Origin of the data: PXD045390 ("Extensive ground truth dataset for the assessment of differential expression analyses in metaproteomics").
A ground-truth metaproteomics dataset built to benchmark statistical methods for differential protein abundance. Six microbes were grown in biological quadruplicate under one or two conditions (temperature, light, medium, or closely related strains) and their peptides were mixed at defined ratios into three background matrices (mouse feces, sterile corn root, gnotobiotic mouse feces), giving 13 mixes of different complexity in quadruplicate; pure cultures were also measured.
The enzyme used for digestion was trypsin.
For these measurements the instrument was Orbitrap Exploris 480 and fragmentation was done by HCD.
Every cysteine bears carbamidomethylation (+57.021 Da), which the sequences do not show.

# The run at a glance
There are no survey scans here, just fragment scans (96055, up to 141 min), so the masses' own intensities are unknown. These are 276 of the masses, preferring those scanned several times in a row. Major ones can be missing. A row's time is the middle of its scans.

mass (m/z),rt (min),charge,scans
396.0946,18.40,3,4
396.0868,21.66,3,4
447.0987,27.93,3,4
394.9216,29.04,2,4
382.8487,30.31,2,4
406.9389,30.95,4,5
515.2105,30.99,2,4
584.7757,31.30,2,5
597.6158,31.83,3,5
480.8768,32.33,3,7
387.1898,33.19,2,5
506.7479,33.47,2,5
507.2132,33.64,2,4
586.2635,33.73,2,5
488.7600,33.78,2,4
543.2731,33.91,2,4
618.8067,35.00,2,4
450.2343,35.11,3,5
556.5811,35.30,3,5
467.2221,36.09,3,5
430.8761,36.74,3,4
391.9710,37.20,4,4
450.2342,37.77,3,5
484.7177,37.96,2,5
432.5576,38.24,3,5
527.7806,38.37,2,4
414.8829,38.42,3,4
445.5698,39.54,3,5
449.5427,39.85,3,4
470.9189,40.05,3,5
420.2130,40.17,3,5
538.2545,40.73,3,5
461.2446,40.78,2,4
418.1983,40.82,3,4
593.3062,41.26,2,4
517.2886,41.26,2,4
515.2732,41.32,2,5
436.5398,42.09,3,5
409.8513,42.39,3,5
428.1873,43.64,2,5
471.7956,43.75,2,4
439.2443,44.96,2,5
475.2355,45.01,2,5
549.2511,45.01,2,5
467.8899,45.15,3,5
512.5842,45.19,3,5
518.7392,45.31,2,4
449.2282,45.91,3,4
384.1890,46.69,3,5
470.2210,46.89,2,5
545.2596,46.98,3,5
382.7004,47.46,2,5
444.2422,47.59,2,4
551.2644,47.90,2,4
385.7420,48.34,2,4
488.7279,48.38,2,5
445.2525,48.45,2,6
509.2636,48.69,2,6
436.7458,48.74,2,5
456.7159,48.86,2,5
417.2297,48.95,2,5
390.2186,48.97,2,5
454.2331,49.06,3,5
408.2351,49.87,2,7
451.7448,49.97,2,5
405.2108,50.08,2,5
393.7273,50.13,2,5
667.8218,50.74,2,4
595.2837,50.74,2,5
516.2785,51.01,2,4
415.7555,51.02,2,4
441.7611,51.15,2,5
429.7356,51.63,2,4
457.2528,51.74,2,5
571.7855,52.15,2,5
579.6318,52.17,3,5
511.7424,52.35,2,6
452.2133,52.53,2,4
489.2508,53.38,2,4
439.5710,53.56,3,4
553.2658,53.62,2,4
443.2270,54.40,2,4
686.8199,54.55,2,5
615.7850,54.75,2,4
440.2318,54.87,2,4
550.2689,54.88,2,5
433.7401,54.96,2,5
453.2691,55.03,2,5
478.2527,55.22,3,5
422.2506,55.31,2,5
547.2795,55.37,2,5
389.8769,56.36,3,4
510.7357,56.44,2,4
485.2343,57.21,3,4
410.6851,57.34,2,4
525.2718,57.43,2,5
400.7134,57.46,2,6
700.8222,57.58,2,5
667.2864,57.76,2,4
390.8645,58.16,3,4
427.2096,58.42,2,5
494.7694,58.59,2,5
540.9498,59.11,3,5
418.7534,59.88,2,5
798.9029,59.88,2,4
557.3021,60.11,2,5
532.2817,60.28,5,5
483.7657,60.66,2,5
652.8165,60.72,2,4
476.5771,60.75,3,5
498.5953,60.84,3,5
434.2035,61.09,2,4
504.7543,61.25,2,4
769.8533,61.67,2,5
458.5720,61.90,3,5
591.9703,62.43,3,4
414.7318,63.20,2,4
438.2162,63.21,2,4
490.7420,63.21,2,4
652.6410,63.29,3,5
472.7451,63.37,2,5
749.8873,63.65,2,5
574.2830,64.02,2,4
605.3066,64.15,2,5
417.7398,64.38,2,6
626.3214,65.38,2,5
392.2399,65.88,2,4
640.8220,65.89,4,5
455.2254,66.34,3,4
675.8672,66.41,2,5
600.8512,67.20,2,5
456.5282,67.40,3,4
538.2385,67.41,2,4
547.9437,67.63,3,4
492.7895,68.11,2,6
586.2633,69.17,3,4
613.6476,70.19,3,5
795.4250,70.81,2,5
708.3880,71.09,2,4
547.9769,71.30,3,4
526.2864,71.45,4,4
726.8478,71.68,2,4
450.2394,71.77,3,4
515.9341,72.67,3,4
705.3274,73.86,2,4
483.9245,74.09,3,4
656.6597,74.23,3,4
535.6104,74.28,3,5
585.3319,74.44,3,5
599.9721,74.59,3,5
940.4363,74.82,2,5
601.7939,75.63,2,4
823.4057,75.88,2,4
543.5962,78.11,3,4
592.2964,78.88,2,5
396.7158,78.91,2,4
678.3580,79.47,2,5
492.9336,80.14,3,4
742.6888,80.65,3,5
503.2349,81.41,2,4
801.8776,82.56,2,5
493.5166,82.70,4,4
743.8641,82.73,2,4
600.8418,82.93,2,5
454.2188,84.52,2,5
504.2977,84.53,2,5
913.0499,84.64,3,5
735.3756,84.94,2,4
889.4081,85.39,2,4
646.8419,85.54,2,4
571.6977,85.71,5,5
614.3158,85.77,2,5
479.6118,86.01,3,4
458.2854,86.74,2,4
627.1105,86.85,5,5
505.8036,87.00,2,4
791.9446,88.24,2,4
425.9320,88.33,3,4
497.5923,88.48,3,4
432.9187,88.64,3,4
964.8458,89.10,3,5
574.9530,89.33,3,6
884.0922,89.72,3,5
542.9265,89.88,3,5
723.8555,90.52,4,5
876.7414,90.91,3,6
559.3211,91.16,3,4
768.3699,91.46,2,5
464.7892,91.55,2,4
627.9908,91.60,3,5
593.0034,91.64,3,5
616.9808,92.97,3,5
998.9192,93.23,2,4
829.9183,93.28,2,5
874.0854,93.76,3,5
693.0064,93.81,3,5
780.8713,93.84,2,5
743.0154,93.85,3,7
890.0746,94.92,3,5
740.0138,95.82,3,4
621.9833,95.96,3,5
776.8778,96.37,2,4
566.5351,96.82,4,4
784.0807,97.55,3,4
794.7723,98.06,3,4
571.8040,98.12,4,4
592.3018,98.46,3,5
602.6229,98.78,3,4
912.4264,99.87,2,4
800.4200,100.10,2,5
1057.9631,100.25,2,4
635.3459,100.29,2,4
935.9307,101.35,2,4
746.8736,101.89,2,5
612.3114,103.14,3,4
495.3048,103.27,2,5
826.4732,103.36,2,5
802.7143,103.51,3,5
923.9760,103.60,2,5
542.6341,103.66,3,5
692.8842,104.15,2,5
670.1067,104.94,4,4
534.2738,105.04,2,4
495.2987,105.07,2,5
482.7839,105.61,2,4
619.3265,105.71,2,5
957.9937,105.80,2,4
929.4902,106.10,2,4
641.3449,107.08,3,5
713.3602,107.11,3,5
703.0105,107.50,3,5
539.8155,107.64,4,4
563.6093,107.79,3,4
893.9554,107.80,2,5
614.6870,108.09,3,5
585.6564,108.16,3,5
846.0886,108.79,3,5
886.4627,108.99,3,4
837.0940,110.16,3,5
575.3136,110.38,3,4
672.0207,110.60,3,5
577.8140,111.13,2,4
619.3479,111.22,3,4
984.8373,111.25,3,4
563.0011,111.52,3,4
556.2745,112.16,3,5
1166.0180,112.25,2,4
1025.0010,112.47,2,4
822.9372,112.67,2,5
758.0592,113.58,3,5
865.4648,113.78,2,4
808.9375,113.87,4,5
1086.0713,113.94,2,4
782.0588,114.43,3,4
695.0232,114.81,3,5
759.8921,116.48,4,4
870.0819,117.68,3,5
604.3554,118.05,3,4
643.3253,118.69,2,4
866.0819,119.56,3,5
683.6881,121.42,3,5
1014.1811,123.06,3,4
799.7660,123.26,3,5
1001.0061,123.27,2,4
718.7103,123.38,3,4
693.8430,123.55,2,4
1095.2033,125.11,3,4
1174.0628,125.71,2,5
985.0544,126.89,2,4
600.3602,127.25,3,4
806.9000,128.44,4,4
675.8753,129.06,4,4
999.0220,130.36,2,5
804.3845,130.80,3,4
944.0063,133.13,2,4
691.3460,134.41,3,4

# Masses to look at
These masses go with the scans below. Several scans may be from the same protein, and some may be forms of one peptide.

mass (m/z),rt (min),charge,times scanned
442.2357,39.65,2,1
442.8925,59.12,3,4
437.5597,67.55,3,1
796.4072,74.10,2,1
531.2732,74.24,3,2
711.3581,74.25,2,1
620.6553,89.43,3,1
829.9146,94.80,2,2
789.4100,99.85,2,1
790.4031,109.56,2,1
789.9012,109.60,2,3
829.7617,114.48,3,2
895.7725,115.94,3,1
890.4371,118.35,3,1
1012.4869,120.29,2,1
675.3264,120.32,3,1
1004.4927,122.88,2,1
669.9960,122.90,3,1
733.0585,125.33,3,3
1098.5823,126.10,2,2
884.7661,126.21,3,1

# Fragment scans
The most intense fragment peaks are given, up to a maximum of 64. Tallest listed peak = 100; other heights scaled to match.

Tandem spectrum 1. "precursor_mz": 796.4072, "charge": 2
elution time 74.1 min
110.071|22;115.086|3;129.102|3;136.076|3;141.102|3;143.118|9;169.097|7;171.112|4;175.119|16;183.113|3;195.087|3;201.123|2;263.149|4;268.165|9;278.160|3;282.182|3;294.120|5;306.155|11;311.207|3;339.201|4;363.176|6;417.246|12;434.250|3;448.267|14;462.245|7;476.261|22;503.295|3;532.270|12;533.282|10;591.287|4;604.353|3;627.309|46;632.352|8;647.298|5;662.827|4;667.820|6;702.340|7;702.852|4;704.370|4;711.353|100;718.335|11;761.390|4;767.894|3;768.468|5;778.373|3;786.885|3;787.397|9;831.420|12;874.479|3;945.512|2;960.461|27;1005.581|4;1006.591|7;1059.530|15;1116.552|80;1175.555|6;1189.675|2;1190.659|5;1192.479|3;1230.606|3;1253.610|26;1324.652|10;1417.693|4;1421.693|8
Explained peaks:
- 175.12: y1 +R
- 417.25: y3 +LE
- 532.27: y4 +D
- 647.30: y5 +D
- 718.34: y6 +A
- 831.42: y7 +L
- 960.46: y8 +E
- 1059.53: y9 +V
- 1116.55: y10 +G
- 1253.61: y11 +H
- 627.31: y11++
- 1324.65: y12 +A
- 662.83: y12++
- 1421.69: y13 +P
- 711.35: y13++
- 767.89: y14++ +L
- 171.11: b2 +GL
- 268.17: b3 +P
- 339.20: b4 +A
- 476.26: b5 +H
- 533.28: b6 +G
- 632.35: b7 +V
- 761.39: b8 +E
- 874.48: b9 +L
- 945.51: b10 +A
- 1417.69: b14
- 143.12: a2
- 311.21: a4
- 448.27: a5
- 604.35: a7
- 787.40: prec-H2O++
- 141.10: internal PA-CO
- 169.10: internal PA
- 195.09: internal HG
- 282.18: internal LPA
- 306.16: internal PAH
- 363.18: internal PAHG
- 462.25: internal PAHGV
- 591.29: internal PAHGVE
- 110.07: immonium H
Possible peptides: {"GLPAHGVELADDLER": "99%"}

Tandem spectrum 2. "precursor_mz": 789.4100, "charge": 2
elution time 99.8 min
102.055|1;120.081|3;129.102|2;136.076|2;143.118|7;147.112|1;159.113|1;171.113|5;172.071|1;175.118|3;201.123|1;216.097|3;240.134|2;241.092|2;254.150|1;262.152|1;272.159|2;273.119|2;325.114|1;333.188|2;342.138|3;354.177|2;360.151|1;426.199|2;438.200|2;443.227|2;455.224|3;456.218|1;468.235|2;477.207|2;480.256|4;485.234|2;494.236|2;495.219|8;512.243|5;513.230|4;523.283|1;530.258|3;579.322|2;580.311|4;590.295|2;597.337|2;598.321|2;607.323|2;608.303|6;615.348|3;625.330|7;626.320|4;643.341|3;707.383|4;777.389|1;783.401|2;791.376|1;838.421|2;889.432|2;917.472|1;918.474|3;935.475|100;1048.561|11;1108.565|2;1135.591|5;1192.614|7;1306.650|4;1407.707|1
Explained peaks:
- 175.12: y1 +R
- 262.15: y2 +S
- 333.19: y3 +A
- 480.26: y4 +F
- 579.32: y5 +V
- 707.38: y7 +GA
- 838.42: y8 +M
- 935.48: y9 +P
- 468.24: y9++
- 1048.56: y10 +I
- 1135.59: y11 +S
- 1192.61: y12 +G
- 1306.65: y13 +N
- 1407.71: y14 +T
- 171.11: b2 +GI
- 272.16: b3 +T
- 443.23: b5 +NG
- 530.26: b6 +S
- 643.34: b7 +I
- 917.47: y9-H2O
- 254.15: b3-H2O
- 426.20: b5-NH3
- 512.24: b6-H2O
- 513.23: b6-NH3
- 625.33: b7-H2O
- 626.32: b7-NH3
- 143.12: a2
- 615.35: a7
- 172.07: internal NG
- 201.12: internal SI
- 216.10: internal TN
- 273.12: internal TNG
- 360.15: internal TNGS
- 120.08: immonium F
Possible peptides: {"GITNGSIPMGAVFASR": "99%"}

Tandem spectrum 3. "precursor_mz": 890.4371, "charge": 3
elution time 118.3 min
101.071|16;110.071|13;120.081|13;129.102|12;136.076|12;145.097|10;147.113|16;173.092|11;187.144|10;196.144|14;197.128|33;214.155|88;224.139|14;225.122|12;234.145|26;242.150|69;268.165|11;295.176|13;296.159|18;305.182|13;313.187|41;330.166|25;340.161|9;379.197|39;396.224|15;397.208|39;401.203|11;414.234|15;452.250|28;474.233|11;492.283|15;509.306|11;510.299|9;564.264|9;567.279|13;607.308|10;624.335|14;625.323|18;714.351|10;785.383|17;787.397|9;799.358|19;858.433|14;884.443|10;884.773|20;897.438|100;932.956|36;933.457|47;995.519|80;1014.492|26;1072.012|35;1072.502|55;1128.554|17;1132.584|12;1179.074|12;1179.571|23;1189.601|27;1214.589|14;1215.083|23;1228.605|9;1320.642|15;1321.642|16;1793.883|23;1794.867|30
Explained peaks:
- 147.11: y1 +K
- 234.15: y2 +S
- 305.18: y3 +A
- 452.25: y4 +F
- 567.28: y5 +D
- 714.35: y6 +F
- 785.38: y7 +A
- 995.52: y9 +PI
- 1132.58: y10 +H
- 1189.60: y11 +G
- 1320.64: y12 +M
- 1793.88: y16
- 897.44: y16++
- 932.96: y17++ +A
- 1014.49: y18++ +Y
- 1072.01: y19++ +D
- 1128.55: y20++ +L
- 1179.07: y21++ +T
- 1214.59: y22++ +A
- 242.15: b2 +QL
- 313.19: b3 +A
- 414.23: b4 +T
- 129.10: y1-H2O
- 224.14: b2-H2O
- 225.12: b2-NH3
- 295.18: b3-H2O
- 296.16: b3-NH3
- 396.22: b4-H2O
- 397.21: b4-NH3
- 509.31: b5-H2O
- 510.30: b5-NH3
- 624.34: b6-H2O
- 625.32: b6-NH3
- 787.40: b7-H2O
- 858.43: b8-H2O
- 101.07: a1
- 214.16: a2
- 884.44: prec-H2O+++
- 884.77: prec-NH3+++
- 145.10: internal AT-CO
- 173.09: internal AT
- 330.17: internal TLD
- 401.20: internal ATLD
- 474.23: internal PTFQ
- 110.07: immonium H
- 120.08: immonium F
- 136.08: immonium Y
- 933.46: y17++ iso1
- 1179.57: y21++ iso1
- 1215.08: y22++ iso1
- 1321.64: y12 iso1
Possible peptides: {"QLATLDYAPTFQMGHPIAFDFASK": "99%"}

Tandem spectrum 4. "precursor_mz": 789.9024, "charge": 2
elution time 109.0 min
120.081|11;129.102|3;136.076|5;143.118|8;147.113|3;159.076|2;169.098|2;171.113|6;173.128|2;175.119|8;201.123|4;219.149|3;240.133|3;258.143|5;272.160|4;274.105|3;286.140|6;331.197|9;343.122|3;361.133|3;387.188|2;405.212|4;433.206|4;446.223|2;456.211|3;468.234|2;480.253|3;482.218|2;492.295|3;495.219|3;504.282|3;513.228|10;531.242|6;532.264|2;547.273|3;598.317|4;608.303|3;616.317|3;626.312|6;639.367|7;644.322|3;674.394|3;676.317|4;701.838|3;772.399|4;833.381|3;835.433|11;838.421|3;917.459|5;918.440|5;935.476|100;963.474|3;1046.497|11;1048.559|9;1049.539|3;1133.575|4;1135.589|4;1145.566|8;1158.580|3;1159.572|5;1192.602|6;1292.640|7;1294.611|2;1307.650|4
Against scan 2, this peptide measures about 0.98 Da heavier. Recurring here: that scan's y1, y4, y8, y9, y9++, y10, y11 and y12. Moved by the same mass: scan 2's b6 to 531.24, b7 to 644.32, y13 to 1307.65.
Explained peaks:
- 175.12: y1 +R
- 480.25: y4 +FAS
- 838.42: y8
- 935.48: y9 +P
- 468.23: y9++
- 1048.56: y10 +I
- 1135.59: y11 +S
- 1192.60: y12 +G
- 1307.65: y13 +N(deam)
- 171.11: b2 +GI
- 272.16: b3 +T
- 387.19: b4 +N(deam)
- 531.24: b6 +GS
- 644.32: b7 +I
- 917.46: y9-H2O
- 918.44: y9-NH3
- 513.23: b6-H2O
- 626.31: b7-H2O
- 143.12: a2
- 159.08: internal AS
- 173.13: internal SI-CO
- 201.12: internal SI
- 240.13: internal GSI-H2O
- 258.14: internal GSI
- 274.11: internal TN(deam)G
- 361.13: internal TN(deam)GS
- 405.21: internal VFAS
- 120.08: immonium F
Possible peptides: {"GITN(deam)GSIPMGAVFASR": "99%"}

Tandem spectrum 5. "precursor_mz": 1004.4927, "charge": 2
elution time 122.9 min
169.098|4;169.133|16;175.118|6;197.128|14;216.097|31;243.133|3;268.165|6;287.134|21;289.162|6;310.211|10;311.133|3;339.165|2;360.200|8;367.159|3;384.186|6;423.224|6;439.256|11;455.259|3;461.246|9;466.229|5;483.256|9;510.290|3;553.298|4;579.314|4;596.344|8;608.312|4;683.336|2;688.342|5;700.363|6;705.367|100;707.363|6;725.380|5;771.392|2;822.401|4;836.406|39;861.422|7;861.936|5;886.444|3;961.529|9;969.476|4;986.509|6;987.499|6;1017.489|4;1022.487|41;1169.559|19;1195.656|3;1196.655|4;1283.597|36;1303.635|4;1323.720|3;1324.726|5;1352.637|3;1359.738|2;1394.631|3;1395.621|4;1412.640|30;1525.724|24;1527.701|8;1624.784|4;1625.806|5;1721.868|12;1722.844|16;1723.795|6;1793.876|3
Explained peaks:
- 175.12: y1 +R
- 289.16: y2 +N
- 360.20: y3 +A
- 461.25: y4 +T
- 608.31: y5 +F
- 705.37: y6 +P
- 836.41: y7 +M
- 1022.49: y8 +W
- 1169.56: y9 +F
- 1283.60: y10 +N
- 1412.64: y11 +E
- 1525.72: y12 +L
- 1624.78: y13 +V
- 1721.87: y14 +P
- 861.42: y14++
- 216.10: b2 +TN
- 287.13: b3 +A
- 384.19: b4 +P
- 483.26: b5 +V
- 596.34: b6 +L
- 725.38: b7 +E
- 986.51: b9 +NF
- 1303.64: b11 +WM
- 688.34: y6-NH3
- 1394.63: y11-H2O
- 1395.62: y11-NH3
- 367.16: b4-NH3
- 466.23: b5-NH3
- 579.31: b6-NH3
- 707.36: b7-H2O
- 822.40: b8-NH3
- 969.48: b9-NH3
- 455.26: a5
- 169.10: internal AP
- 169.13: internal PV-CO
- 197.13: internal PV
- 243.13: internal LE
- 268.17: internal APV
- 310.21: internal PVL
- 439.26: internal PVLE
- 553.30: internal PVLEN
- 700.36: internal PVLENF
Possible peptides: {"TNAPVLENFWMPFTANR": "99%"}

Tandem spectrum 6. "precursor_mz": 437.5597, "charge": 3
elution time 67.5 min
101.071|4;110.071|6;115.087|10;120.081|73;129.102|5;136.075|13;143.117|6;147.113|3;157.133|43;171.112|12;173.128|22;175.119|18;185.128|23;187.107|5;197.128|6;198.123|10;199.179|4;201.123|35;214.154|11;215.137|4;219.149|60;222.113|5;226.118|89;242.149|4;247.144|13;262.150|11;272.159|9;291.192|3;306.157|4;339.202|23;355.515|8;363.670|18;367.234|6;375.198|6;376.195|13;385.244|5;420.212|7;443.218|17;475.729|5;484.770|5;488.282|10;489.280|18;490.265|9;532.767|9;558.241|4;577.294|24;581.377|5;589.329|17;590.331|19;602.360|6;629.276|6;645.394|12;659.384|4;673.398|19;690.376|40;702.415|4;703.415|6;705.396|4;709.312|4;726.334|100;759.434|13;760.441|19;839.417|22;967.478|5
Explained peaks:
- 175.12: y1 +R
- 306.16: y2 +M
- 443.22: y3 +H
- 222.11: y3++
- 558.24: y4 +D
- 629.28: y5 +A
- 726.33: y6 +P
- 363.67: y6++
- 839.42: y7 +I
- 420.21: y7++
- 967.48: y8 +Q
- 532.77: y9++ +P
- 355.52: y9+++
- 247.14: b2 +VF
- 709.31: y6-NH3
- 475.73: y8-NH3++
- 219.15: a2
- 339.20: internal PQI
- 101.07: immonium Q
- 110.07: immonium H
- 120.08: immonium F
Possible peptides: {"VFPQIPADHMR": "99%"}
Probable co-eluting peptide: LGLTIAER (2+), giving b2 171.11, y3 375.20, b4 385.24, y4 488.28, y5 589.33, y6 702.42, y7 759.43

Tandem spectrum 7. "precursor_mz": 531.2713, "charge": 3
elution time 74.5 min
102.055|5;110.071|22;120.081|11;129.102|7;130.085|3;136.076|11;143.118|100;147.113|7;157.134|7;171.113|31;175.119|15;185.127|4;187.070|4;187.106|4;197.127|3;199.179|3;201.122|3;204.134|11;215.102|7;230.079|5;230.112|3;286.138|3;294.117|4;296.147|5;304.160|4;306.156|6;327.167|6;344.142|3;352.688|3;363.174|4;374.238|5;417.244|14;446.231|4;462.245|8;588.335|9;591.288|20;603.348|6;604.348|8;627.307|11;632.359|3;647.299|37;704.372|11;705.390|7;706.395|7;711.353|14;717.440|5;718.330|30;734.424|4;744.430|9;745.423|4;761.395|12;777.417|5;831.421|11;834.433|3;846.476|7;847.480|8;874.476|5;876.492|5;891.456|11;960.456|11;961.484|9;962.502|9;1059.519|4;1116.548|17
The same neutral mass as scan 1, in a different charge state and at about the same time. Shared peaks include scan 1's y5, y6, y7, y8, y9, y10, y11++ and y13++.
Explained peaks:
- 175.12: y1 +R
- 304.16: y2 +E
- 417.24: y3 +L
- 647.30: y5 +DD
- 718.33: y6 +A
- 831.42: y7 +L
- 960.46: y8 +E
- 1059.52: y9 +V
- 1116.55: y10 +G
- 627.31: y11++ +H
- 711.35: y13++ +PA
- 171.11: b2 +GL
- 761.40: b8
- 874.48: b9 +L
- 143.12: a2
- 846.48: a9
- 157.13: internal LA-CO
- 185.13: internal LA
- 187.07: internal AD
- 286.14: internal GVE
- 306.16: internal PAH
- 344.14: internal DDL
- 363.17: internal PAHG
- 462.25: internal PAHGV
- 591.29: internal PAHGVE
- 102.06: immonium E
- 110.07: immonium H
Possible peptides: {"GLPAHGVELADDLER": "99%"}

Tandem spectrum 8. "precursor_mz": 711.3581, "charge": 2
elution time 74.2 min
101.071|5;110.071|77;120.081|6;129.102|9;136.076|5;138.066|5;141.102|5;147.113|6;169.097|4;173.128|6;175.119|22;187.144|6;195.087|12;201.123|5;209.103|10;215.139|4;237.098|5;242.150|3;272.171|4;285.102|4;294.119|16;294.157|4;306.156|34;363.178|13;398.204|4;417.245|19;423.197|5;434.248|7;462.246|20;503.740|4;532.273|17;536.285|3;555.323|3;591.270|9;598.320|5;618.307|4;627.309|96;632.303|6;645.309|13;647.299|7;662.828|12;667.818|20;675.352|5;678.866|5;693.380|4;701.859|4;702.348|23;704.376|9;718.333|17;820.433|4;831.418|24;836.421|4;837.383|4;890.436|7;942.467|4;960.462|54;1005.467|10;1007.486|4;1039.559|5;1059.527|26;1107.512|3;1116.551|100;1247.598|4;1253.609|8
Compared with scan 7, this peptide measures about 170.09 Da lighter. Shared peaks include scan 7's y3, y5, y6, y7, y8, y9, y10 and y11++. Moved by the same mass: that scan's b9 to 704.38 (b7 here).
Explained peaks:
- 175.12: y1 +R
- 417.25: y3 +LE
- 532.27: y4 +D
- 647.30: y5 +D
- 718.33: y6 +A
- 831.42: y7 +L
- 960.46: y8 +E
- 1059.53: y9 +V
- 1116.55: y10 +G
- 1253.61: y11 +H
- 627.31: y11++
- 662.83: y12++ +A
- 169.10: b2 +PA
- 306.16: b3 +H
- 363.18: b4 +G
- 462.25: b5 +V
- 704.38: b7 +EL
- 890.44: b9 +AD
- 1005.47: b10 +D
- 1247.60: b12 +LE
- 618.31: y11-H2O++
- 141.10: a2
- 434.25: a5
- 702.35: prec-H2O++
- 195.09: internal HG
- 209.10: internal AH
- 294.16: internal HGV
- 423.20: internal HGVE
- 110.07: immonium H
Possible peptides: {"PAHGVELADDLER": "99%"}

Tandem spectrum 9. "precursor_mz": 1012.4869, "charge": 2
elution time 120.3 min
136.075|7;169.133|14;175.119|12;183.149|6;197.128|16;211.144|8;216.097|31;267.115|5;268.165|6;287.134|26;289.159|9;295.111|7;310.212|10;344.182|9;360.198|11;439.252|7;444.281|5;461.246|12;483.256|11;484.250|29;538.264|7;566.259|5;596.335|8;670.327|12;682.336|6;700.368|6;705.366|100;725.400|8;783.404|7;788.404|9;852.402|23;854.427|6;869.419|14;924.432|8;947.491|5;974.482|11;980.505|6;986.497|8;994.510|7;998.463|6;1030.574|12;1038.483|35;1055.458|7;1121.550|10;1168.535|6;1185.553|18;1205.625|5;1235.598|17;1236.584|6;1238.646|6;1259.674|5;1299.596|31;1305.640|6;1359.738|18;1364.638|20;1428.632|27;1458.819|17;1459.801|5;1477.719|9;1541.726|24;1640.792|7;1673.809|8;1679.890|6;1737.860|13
Compared with scan 5, this peptide measures about 15.99 Da heavier. Recurring here: scan 5's b5, b6, b9, y1, y2, y3, y4 and y6. Shifted by that mass: scan 5's y7 to 852.40, y8 to 1038.48, y9 to 1185.55, y10 to 1299.60, y11 to 1428.63.
Explained peaks:
- 175.12: y1 +R
- 289.16: y2 +N
- 360.20: y3 +A
- 461.25: y4 +T
- 705.37: y6 +PF
- 852.40: y7 +M(ox)
- 1038.48: y8 +W
- 1185.55: y9 +F
- 1299.60: y10 +N
- 1428.63: y11 +E
- 1541.73: y12 +L
- 1640.79: y13 +V
- 1737.86: y14 +P
- 869.42: y14++
- 216.10: b2 +TN
- 287.13: b3 +A
- 483.26: b5 +PV
- 596.34: b6 +L
- 986.50: b9 +ENF
- 788.40: y7-CH4SO
- 974.48: y8-CH4SO
- 1121.55: y9-CH4SO
- 1168.54: y9-NH3
- 1235.60: y10-CH4SO
- 1364.64: y11-CH4SO
- 1477.72: y12-CH4SO
- 169.13: internal PV-CO
- 197.13: internal PV
- 268.17: internal APV
- 310.21: internal PVL
- 439.25: internal PVLE
- 700.37: internal PVLENF
Possible peptides: {"TNAPVLENFWM(ox)PFTANR": "99%"}

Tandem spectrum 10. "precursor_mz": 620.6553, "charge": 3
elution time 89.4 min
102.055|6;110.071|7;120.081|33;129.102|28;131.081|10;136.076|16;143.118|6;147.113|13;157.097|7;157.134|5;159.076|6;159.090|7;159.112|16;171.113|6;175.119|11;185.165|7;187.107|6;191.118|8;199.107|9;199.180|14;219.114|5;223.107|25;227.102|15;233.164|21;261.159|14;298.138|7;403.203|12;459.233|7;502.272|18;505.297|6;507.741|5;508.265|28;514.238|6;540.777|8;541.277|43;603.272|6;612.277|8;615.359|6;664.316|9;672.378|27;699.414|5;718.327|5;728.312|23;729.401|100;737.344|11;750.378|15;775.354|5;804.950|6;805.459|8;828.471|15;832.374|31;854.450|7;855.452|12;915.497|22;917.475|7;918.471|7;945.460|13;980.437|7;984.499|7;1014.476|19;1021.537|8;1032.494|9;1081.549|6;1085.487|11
Explained peaks:
- 175.12: y1 +R
- 403.20: y3 +NN
- 502.27: y4 +V
- 615.36: y5 +L
- 672.38: y6 +G
- 729.40: y7 +G
- 828.47: y8 +V
- 915.50: y9 +S
- 514.24: b5
- 718.33: b7 +GF
- 775.35: b8 +G
- 832.37: b9 +G
- 945.46: b10 +I
- 1032.49: b11 +S
- 1014.48: b11-H2O
- 507.74: b11-H2O++
- 129.10: internal GV-CO
- 143.12: internal GI-CO
- 157.10: internal GV
- 159.11: internal SV-CO
- 171.11: internal GI
- 187.11: internal SV
- 110.07: immonium H
- 120.08: immonium F
- 136.08: immonium Y
Possible peptides: {"GYHGVGFGGISVGGLVNNR": "99%"}

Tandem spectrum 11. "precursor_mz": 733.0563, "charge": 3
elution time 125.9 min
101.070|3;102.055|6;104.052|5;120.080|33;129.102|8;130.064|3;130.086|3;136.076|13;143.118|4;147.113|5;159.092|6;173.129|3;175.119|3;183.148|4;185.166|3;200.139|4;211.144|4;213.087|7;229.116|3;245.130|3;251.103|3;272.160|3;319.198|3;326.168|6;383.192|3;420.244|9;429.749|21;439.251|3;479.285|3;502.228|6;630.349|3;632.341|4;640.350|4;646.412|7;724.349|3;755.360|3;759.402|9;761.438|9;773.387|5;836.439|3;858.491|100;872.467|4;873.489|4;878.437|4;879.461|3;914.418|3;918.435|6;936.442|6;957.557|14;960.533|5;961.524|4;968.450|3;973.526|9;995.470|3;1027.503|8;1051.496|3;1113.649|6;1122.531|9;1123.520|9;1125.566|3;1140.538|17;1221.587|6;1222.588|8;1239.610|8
Explained peaks:
- 147.11: y1 +K
- 319.20: y3 +TA
- 420.24: y4 +T
- 646.41: y6 +LI
- 761.44: y7 +D
- 858.49: y8 +P
- 429.75: y8++
- 957.56: y9 +V
- 479.29: y9++
- 1113.65: y11 +GV
- 272.16: b3 +LGT
- 773.39: b8
- 936.44: b9 +Y
- 1140.54: b11 +FG
- 1239.61: b12 +V
- 129.10: y1-H2O
- 130.09: y1-NH3
- 200.14: y2-H2O
- 640.35: b7-H2O
- 918.44: b9-H2O
- 1122.53: b11-H2O
- 1221.59: b12-H2O
- 143.12: a2
- 213.09: internal PD
- 229.12: internal DL
- 245.13: internal PF
- 326.17: internal PDL
- 439.25: internal PDLI
- 502.23: internal PFAAD
- 120.08: immonium F
- 136.08: immonium Y
- 1222.59: b12-H2O iso1
Possible peptides: {"LGTPFAADYFGVVPDLITTAK isolated at M+1": "99%"}

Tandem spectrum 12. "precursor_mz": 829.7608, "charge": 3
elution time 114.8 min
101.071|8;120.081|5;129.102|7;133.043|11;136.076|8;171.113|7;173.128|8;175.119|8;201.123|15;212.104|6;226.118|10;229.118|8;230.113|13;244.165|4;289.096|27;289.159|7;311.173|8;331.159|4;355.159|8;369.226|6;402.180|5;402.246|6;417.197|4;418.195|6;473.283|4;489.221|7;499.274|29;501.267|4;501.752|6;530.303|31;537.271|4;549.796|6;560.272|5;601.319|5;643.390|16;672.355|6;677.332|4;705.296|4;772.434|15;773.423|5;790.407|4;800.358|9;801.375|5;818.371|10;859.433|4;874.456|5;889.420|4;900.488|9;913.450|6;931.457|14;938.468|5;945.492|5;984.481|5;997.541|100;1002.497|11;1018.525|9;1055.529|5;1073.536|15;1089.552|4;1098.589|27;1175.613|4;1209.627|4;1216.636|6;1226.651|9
Explained peaks:
- 175.12: y1 +R
- 289.16: y2 +N
- 402.25: y3 +L
- 473.28: y4 +A
- 530.30: y5 +G
- 643.39: y6 +L
- 772.43: y7 +E
- 900.49: y8 +Q
- 997.54: y9 +P
- 499.27: y9++
- 1098.59: y10 +T
- 549.80: y10++
- 1226.65: y11 +Q
- 289.10: b3 +AGC
- 402.18: b4 +L
- 489.22: b5 +S
- 705.30: b7 +DT
- 818.37: b8 +L
- 931.46: b9 +L
- 1002.50: b10 +A
- 1073.54: b11 +A
- 1209.63: y11-NH3
- 800.36: b8-H2O
- 913.45: b9-H2O
- 984.48: b10-H2O
- 1055.53: b11-H2O
- 101.07: a2
- 171.11: internal LG
- 173.13: internal LS-CO
- 201.12: internal LS
- 212.10: internal TQ-H2O
- 226.12: internal PQ
- 230.11: internal TQ
- 331.16: internal TQT
- 355.16: internal PQE
- 417.20: internal LSDT
- 418.20: internal STQT
- 133.04: immonium C(cam)
Possible peptides: {"AGCLSDTLLAASTQTPQELGALNR": "90%"}

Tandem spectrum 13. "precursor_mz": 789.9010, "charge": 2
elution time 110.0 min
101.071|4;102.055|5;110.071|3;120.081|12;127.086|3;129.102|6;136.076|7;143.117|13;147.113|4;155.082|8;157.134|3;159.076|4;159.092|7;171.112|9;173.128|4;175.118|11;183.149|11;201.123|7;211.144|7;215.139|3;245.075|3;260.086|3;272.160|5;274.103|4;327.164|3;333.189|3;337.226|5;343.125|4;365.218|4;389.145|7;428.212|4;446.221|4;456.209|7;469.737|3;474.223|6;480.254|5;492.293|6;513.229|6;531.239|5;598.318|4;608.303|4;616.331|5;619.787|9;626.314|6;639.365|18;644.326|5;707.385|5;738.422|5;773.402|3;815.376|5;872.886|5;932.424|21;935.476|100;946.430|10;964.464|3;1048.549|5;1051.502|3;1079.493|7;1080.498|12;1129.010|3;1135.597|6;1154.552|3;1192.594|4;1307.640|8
The same precursor as scan 4. Shared peaks include scan 4's b7, y1, y4, y9, y10, y11, y12 and y13.
Explained peaks:
- 175.12: y1 +R
- 333.19: y3 +AS
- 480.25: y4 +F
- 707.39: y7 +GAV
- 935.48: y9 +PM
- 1048.55: y10 +I
- 1135.60: y11 +S
- 1192.59: y12 +G
- 1307.64: y13 +N(deam)
- 171.11: b2 +GI
- 272.16: b3 +T
- 531.24: b6 +N(deam)GS
- 644.33: b7 +I
- 513.23: b6-H2O
- 626.31: b7-H2O
- 143.12: a2
- 616.33: a7
- 159.08: internal AS
- 173.13: internal SI-CO
- 183.15: internal IP-CO
- 201.12: internal SI
- 211.14: internal IP
- 215.14: internal IT
- 260.09: internal N(deam)GS
- 274.10: internal TN(deam)G
- 120.08: immonium F
Possible peptides: {"GITN(deam)GSIPMGAVFASR": "99%"}

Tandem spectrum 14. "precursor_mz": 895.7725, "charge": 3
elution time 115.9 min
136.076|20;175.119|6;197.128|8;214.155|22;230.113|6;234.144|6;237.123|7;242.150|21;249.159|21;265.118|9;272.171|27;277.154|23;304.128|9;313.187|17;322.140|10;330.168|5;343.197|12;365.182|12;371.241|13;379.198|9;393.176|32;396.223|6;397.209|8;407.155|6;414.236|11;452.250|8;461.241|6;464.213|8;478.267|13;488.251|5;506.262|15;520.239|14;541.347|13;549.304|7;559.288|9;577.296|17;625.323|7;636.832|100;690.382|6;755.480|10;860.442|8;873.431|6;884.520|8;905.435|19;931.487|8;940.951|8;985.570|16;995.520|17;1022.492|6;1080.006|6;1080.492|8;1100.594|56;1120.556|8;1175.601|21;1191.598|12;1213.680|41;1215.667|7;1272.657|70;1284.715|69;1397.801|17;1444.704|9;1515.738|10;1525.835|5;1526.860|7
Compared with scan 3, this peptide measures about 16.01 Da heavier. Recurring here: scan 3's b2, b3, b4, y2, y4 and y9. Moved by the same mass, divided by the ion's charge: that scan's y16++ to 905.44, y17++ to 940.95, y18++ to 1022.49, y19++ to 1080.01.
Explained peaks:
- 234.14: y2 +SK
- 452.25: y4 +FA
- 995.52: y9
- 905.44: y16++
- 940.95: y17++ +A
- 1022.49: y18++ +Y
- 1080.01: y19++ +D
- 242.15: b2 +QL
- 313.19: b3 +A
- 414.24: b4 +T
- 873.43: y16-CH4SO++
- 396.22: b4-H2O
- 397.21: b4-NH3
- 625.32: b6-NH3
- 214.16: a2
- 136.08: immonium Y
Possible peptides: {"QLATLDYAPTFQM(ox)GHPIAFDFASK": "90%"}
Probable co-eluting peptide: YTGAIAIDTETLGLVPR (2+), giving y1 175.12, b2 265.12, y2 272.17, b3 322.14, y3 371.24, b4 393.18, b5 506.26, y5 541.35, b6 577.30, b7 690.38, y7 755.48, y8 884.52, y9 985.57, y10 1100.59, y11 1213.68, y12 1284.72, y13 1397.80

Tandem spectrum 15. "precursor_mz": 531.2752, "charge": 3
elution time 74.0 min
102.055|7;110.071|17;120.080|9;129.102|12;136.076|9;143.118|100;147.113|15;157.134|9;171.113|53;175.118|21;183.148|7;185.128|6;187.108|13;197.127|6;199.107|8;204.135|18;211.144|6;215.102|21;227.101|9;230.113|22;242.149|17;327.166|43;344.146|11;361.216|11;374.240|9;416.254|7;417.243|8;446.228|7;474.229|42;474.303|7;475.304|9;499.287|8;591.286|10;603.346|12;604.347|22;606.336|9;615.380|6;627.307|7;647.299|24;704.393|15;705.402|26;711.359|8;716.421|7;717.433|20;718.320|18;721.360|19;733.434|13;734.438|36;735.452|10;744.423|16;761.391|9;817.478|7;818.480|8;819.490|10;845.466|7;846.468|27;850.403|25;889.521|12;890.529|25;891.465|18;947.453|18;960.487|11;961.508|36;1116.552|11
The same neutral mass as scan 1, in a different charge state and at about the same time. Shared peaks include that scan's b2, b8, y1, y3, y5, y10, y11++ and y13++.
Explained peaks:
- 175.12: y1 +R
- 417.24: y3 +LE
- 647.30: y5 +DD
- 1116.55: y10
- 627.31: y11++ +H
- 711.36: y13++ +PA
- 171.11: b2 +GL
- 761.39: b8
- 143.12: a2
- 591.29: internal PAHGVE
- 102.06: immonium E
- 110.07: immonium H
Possible peptides: {"GLPAHGVELADDLER": "99%"}
Probable co-eluting peptide: VDELELSVR (2+), giving b2 215.10, b3 344.15, y3 361.22, y4 474.30, y5 603.35, y7 845.47

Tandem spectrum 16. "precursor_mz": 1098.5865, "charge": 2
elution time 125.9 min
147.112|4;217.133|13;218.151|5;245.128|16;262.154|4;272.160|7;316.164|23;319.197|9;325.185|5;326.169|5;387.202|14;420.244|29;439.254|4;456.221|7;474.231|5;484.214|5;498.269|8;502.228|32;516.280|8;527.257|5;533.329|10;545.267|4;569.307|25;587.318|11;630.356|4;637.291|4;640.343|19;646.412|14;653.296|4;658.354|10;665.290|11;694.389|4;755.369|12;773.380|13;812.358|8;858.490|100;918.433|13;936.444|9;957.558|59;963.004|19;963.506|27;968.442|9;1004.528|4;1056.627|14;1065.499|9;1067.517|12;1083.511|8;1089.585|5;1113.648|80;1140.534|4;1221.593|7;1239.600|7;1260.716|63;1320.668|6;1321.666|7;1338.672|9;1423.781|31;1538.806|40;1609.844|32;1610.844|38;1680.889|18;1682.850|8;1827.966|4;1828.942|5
Explained peaks:
- 147.11: y1 +K
- 218.15: y2 +A
- 319.20: y3 +T
- 420.24: y4 +T
- 533.33: y5 +I
- 646.41: y6 +L
- 858.49: y8 +PD
- 957.56: y9 +V
- 1056.63: y10 +V
- 1113.65: y11 +G
- 1260.72: y12 +F
- 1423.78: y13 +Y
- 1538.81: y14 +D
- 1609.84: y15 +A
- 1680.89: y16 +A
- 963.00: y18++ +PF
- 272.16: b3 +LGT
- 516.28: b5 +PF
- 587.32: b6 +A
- 658.35: b7 +A
- 773.38: b8 +D
- 936.44: b9 +Y
- 1083.51: b10 +F
- 1140.53: b11 +G
- 1239.60: b12 +V
- 1338.67: b13 +V
- 1004.53: y19-H2O++
- 498.27: b5-H2O
- 569.31: b6-H2O
- 640.34: b7-H2O
- 755.37: b8-H2O
- 918.43: b9-H2O
- 1065.50: b10-H2O
- 1221.59: b12-H2O
- 1320.67: b13-H2O
- 630.36: a7
- 217.13: internal PF-CO
- 245.13: internal PF
- 316.16: internal PFA
- 326.17: internal PDL
- 387.20: internal PFAA
- 439.25: internal PDLI
- 502.23: internal PFAAD
- 665.29: internal PFAADY
- 963.51: y18++ iso1
- 1321.67: b13-H2O iso1
- 1610.84: y15 iso1
Possible peptides: {"LGTPFAADYFGVVPDLITTAK": "99%"}

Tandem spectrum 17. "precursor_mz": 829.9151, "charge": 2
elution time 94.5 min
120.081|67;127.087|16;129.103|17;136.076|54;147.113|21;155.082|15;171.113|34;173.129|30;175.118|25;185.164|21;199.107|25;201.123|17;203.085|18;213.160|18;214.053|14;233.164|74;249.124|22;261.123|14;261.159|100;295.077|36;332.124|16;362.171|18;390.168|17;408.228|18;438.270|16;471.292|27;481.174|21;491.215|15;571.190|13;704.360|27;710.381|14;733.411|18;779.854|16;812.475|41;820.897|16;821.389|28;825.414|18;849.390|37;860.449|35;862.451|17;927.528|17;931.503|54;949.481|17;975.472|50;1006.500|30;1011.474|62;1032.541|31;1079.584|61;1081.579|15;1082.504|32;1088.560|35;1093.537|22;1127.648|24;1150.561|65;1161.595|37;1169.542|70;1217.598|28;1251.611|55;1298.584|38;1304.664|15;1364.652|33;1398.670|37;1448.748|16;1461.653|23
Explained peaks:
- 147.11: y1 +K
- 733.41: y7
- 862.45: y8 +E
- 949.48: y9 +S
- 1006.50: y10 +G
- 1093.54: y11 +S
- 1150.56: y12 +G
- 1251.61: y13 +T
- 1398.67: y14 +F
- 261.16: b2 +IF
- 408.23: b3 +F
- 129.10: y1-H2O
- 233.16: a2
- 820.90: prec-H2O++
- 821.39: prec-NH3++
- 120.08: immonium F
Possible peptides: {"IFFTGSGSESVDTALK": "99%"}

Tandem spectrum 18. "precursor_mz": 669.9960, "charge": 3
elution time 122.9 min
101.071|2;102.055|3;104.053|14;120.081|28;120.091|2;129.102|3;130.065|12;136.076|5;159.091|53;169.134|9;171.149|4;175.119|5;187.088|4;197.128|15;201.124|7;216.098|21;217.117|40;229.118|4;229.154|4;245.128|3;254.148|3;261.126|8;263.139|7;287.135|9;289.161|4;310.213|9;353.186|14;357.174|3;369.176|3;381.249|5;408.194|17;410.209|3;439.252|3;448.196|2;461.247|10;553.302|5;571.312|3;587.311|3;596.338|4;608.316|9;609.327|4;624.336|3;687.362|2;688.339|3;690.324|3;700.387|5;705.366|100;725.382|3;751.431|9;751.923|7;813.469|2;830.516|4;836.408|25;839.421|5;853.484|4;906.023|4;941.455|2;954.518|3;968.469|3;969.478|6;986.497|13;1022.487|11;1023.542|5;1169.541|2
The same neutral mass as scan 5, at another charge and at about the same time. Shared peaks include that scan's b9, y1, y2, y4, y5, y6, y7 and y8.
Explained peaks:
- 175.12: y1 +R
- 289.16: y2 +N
- 461.25: y4 +TA
- 608.32: y5 +F
- 705.37: y6 +P
- 353.19: y6++
- 836.41: y7 +M
- 1022.49: y8 +W
- 216.10: b2 +TN
- 287.14: b3 +A
- 596.34: b6 +PVL
- 725.38: b7 +E
- 839.42: b8 +N
- 986.50: b9 +F
- 687.36: y6-H2O
- 688.34: y6-NH3
- 169.13: internal PV-CO
- 197.13: internal PV
- 245.13: internal PF
- 310.21: internal PVL
- 357.17: internal LEN
- 381.25: internal APVL
- 439.25: internal PVLE
- 448.20: internal NFW
- 102.06: immonium E
- 104.05: immonium M
- 120.08: immonium F
- 159.09: immonium W
Possible peptides: {"TNAPVLENFWMPFTANR": "99%"}

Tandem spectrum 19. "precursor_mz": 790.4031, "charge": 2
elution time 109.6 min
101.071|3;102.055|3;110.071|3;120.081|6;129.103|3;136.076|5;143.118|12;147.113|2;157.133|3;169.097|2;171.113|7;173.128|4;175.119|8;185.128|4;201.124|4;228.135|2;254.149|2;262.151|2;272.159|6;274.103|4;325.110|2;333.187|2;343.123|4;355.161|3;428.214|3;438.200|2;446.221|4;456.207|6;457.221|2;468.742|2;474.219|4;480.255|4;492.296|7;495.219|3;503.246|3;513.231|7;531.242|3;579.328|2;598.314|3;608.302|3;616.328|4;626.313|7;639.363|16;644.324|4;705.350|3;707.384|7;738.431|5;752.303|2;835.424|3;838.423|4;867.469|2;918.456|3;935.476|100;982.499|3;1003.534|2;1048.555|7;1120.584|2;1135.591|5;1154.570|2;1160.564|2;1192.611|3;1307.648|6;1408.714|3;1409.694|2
Explained peaks:
- 175.12: y1 +R
- 262.15: y2 +S
- 333.19: y3 +A
- 480.26: y4 +F
- 579.33: y5 +V
- 707.38: y7 +GA
- 838.42: y8 +M
- 935.48: y9 +P
- 1048.56: y10 +I
- 1135.59: y11 +S
- 1192.61: y12 +G
- 1307.65: y13 +N(deam)
- 171.11: b2 +GI
- 272.16: b3 +T
- 531.24: b6 +N(deam)GS
- 644.32: b7 +I
- 918.46: y9-NH3
- 254.15: b3-H2O
- 513.23: b6-H2O
- 626.31: b7-H2O
- 143.12: a2
- 503.25: a6
- 616.33: a7
- 173.13: internal SI-CO
- 201.12: internal SI
- 228.14: internal GAV
- 274.10: internal TN(deam)G
- 120.08: immonium F
Possible peptides: {"GITN(deam)GSIPMGAVFASR isolated at M+1": "90%"}

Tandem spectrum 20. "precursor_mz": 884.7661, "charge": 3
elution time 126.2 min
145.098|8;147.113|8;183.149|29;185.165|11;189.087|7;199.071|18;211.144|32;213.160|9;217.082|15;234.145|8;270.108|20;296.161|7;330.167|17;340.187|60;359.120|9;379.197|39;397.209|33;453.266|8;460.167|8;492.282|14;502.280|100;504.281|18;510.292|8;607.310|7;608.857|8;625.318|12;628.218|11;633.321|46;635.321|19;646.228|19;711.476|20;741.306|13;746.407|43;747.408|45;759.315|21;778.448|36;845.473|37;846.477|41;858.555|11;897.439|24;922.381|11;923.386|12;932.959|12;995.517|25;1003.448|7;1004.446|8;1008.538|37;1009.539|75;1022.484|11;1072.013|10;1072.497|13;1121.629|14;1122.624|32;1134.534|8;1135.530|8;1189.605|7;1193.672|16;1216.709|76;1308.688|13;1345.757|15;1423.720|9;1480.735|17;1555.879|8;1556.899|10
Relative to scan 3, the neutral mass is about 17.01 Da lighter. Recurring here: that scan's y1, y2, y9, y11, y16++, y17++ and y19++.
Explained peaks:
- 147.11: y1 +K
- 234.15: y2 +S
- 995.52: y9
- 1189.61: y11 +GH
- 897.44: y16++
- 932.96: y17++ +A
- 1072.01: y19++ +DY
- 296.16: b3 +(pyro)-QLA
- 397.21: b4 +T
- 510.29: b5 +L
- 625.32: b6 +D
- 379.20: b4-H2O
- 492.28: b5-H2O
- 607.31: b6-H2O
Possible peptides: {"(pyro)-QLATLDYAPTFQMGHPIAFDFASK": "90%"}
Probable co-eluting peptide: DTAGDDALYVLMPMRV (2+), giving b2 217.08, b5 460.17, y4 502.28, y5 633.32, y6 746.41, b8 759.32, y7 845.47, b9 922.38, y8 1008.54, y9 1121.63, b11 1134.53

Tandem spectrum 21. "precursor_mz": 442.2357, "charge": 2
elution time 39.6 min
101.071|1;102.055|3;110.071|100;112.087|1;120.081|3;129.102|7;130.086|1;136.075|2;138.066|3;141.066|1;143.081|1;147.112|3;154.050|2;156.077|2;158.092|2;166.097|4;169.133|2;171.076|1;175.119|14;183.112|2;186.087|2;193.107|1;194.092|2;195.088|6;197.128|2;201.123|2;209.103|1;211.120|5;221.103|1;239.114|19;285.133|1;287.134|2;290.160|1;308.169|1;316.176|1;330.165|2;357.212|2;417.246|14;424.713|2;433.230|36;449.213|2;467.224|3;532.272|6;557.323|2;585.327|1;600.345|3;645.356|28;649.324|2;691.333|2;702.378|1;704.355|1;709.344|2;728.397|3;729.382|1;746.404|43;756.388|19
Explained peaks:
- 175.12: y1 +R
- 417.25: y3 +IE
- 532.27: y4 +D
- 645.36: y5 +L
- 746.40: y6 +T
- 239.11: b2 +HT
- 467.22: b4 +LD
- 709.34: b6 +IE
- 158.09: y1-NH3
- 287.13: y2-NH3
- 728.40: y6-H2O
- 729.38: y6-NH3
- 221.10: b2-H2O
- 449.21: b4-H2O
- 211.12: a2
- 433.23: prec-H2O++
- 330.17: internal TLD
- 102.06: immonium E
- 110.07: immonium H
- 112.09: immonium R-NH3
Possible peptides: {"HTLDIER": "99%"}

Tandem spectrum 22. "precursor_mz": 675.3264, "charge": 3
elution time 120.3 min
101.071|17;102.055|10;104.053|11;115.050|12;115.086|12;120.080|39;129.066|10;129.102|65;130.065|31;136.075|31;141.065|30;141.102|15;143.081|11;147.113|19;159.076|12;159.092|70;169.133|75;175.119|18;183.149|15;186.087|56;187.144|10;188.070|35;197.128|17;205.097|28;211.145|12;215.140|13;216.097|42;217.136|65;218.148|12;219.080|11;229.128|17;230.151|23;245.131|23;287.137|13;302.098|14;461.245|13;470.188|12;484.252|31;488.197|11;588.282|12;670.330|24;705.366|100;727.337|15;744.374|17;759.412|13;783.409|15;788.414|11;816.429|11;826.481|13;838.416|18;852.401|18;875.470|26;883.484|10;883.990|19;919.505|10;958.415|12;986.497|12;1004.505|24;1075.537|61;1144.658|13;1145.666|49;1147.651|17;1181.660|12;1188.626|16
Same neutral mass as scan 9, in a different charge state and at about the same time. Recurring here: scan 9's b2, b3, b9, y1, y4, y6 and y7.
Explained peaks:
- 175.12: y1 +R
- 461.25: y4 +TAN
- 705.37: y6 +PF
- 852.40: y7 +M(ox)
- 216.10: b2 +TN
- 287.14: b3 +A
- 986.50: b9
- 102.06: immonium E
- 104.05: immonium M
- 120.08: immonium F
- 159.09: immonium W
Possible peptides: {"TNAPVLENFWM(ox)PFTANR": "90%"}

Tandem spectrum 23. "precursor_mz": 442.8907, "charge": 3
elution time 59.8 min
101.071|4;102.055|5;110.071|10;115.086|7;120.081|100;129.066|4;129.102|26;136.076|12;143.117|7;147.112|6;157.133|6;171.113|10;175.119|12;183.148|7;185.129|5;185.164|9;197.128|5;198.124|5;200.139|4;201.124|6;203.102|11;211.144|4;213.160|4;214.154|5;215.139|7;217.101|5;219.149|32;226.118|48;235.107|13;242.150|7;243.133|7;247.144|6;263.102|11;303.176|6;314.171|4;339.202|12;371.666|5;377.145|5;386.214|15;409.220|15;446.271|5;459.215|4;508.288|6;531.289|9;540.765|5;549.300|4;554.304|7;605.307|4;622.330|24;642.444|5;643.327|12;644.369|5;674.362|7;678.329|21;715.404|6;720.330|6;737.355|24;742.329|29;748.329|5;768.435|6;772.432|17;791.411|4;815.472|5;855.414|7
Relative to scan 6, the neutral mass is about 15.99 Da heavier. Recurring here: that scan's b2 and y1. Shifted by that mass, divided by the ion's charge: that scan's y3 to 459.22, y6 to 742.33, y6++ to 371.67, y7 to 855.41, y9++ to 540.77.
Explained peaks:
- 175.12: y1 +R
- 459.22: y3 +HM(ox)
- 742.33: y6 +PAD
- 371.67: y6++
- 855.41: y7 +I
- 540.77: y9++ +PQ
- 247.14: b2 +VF
- 678.33: y6-CH4SO
- 791.41: y7-CH4SO
- 219.15: a2
- 339.20: internal PQI
- 101.07: immonium Q
- 110.07: immonium H
- 120.08: immonium F
Possible peptides: {"VFPQIPADHM(ox)R": "99%"}

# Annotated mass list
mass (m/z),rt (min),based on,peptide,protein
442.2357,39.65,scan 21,HTLDIER,opaA
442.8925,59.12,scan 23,VFPQIPADHM(ox)R,opaA
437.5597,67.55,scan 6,VFPQIPADHMR,opaA
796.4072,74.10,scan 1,GLPAHGVELADDLER,opaA
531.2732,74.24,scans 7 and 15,GLPAHGVELADDLER,opaA
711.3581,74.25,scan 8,PAHGVELADDLER,opaA
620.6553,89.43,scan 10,GYHGVGFGGISVGGLVNNR,opaA
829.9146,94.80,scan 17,IFFTGSGSESVDTALK,opaA
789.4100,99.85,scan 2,GITNGSIPMGAVFASR,opaA
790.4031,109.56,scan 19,GITN(deam)GSIPMGAVFASR isolated at M+1,opaA
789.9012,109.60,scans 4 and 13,GITN(deam)GSIPMGAVFASR,opaA
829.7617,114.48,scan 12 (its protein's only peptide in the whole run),AGCLSDTLLAASTQTPQELGALNR,MarR family transcriptional regulator (Q1M4G9) (rests on one peptide)
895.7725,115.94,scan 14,QLATLDYAPTFQM(ox)GHPIAFDFASK,opaA
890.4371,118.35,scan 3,QLATLDYAPTFQMGHPIAFDFASK,opaA
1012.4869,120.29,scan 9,TNAPVLENFWM(ox)PFTANR,opaA
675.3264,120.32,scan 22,TNAPVLENFWM(ox)PFTANR,opaA
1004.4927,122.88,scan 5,TNAPVLENFWMPFTANR,opaA
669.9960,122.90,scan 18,TNAPVLENFWMPFTANR,opaA
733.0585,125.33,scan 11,LGTPFAADYFGVVPDLITTAK isolated at M+1,opaA
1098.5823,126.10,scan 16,LGTPFAADYFGVVPDLITTAK,opaA
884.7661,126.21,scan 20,(pyro)-QLATLDYAPTFQMGHPIAFDFASK,opaA

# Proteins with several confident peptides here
- Scans 1, 2, 3, 4, 5, 6, 7, 8, 9, 10, 11, 13, 14, 15, 16, 17, 18, 19, 20, 21, 22 and 23: 10 peptides of Omega-amino acid:pyruvate transaminase (opaA, Q1M444, Rhizobium johnstonii). These scans cover residues 7-23, 74-97, 113-128, 151-169, 171-188, 194-208 and 266-302 of its 444 residues.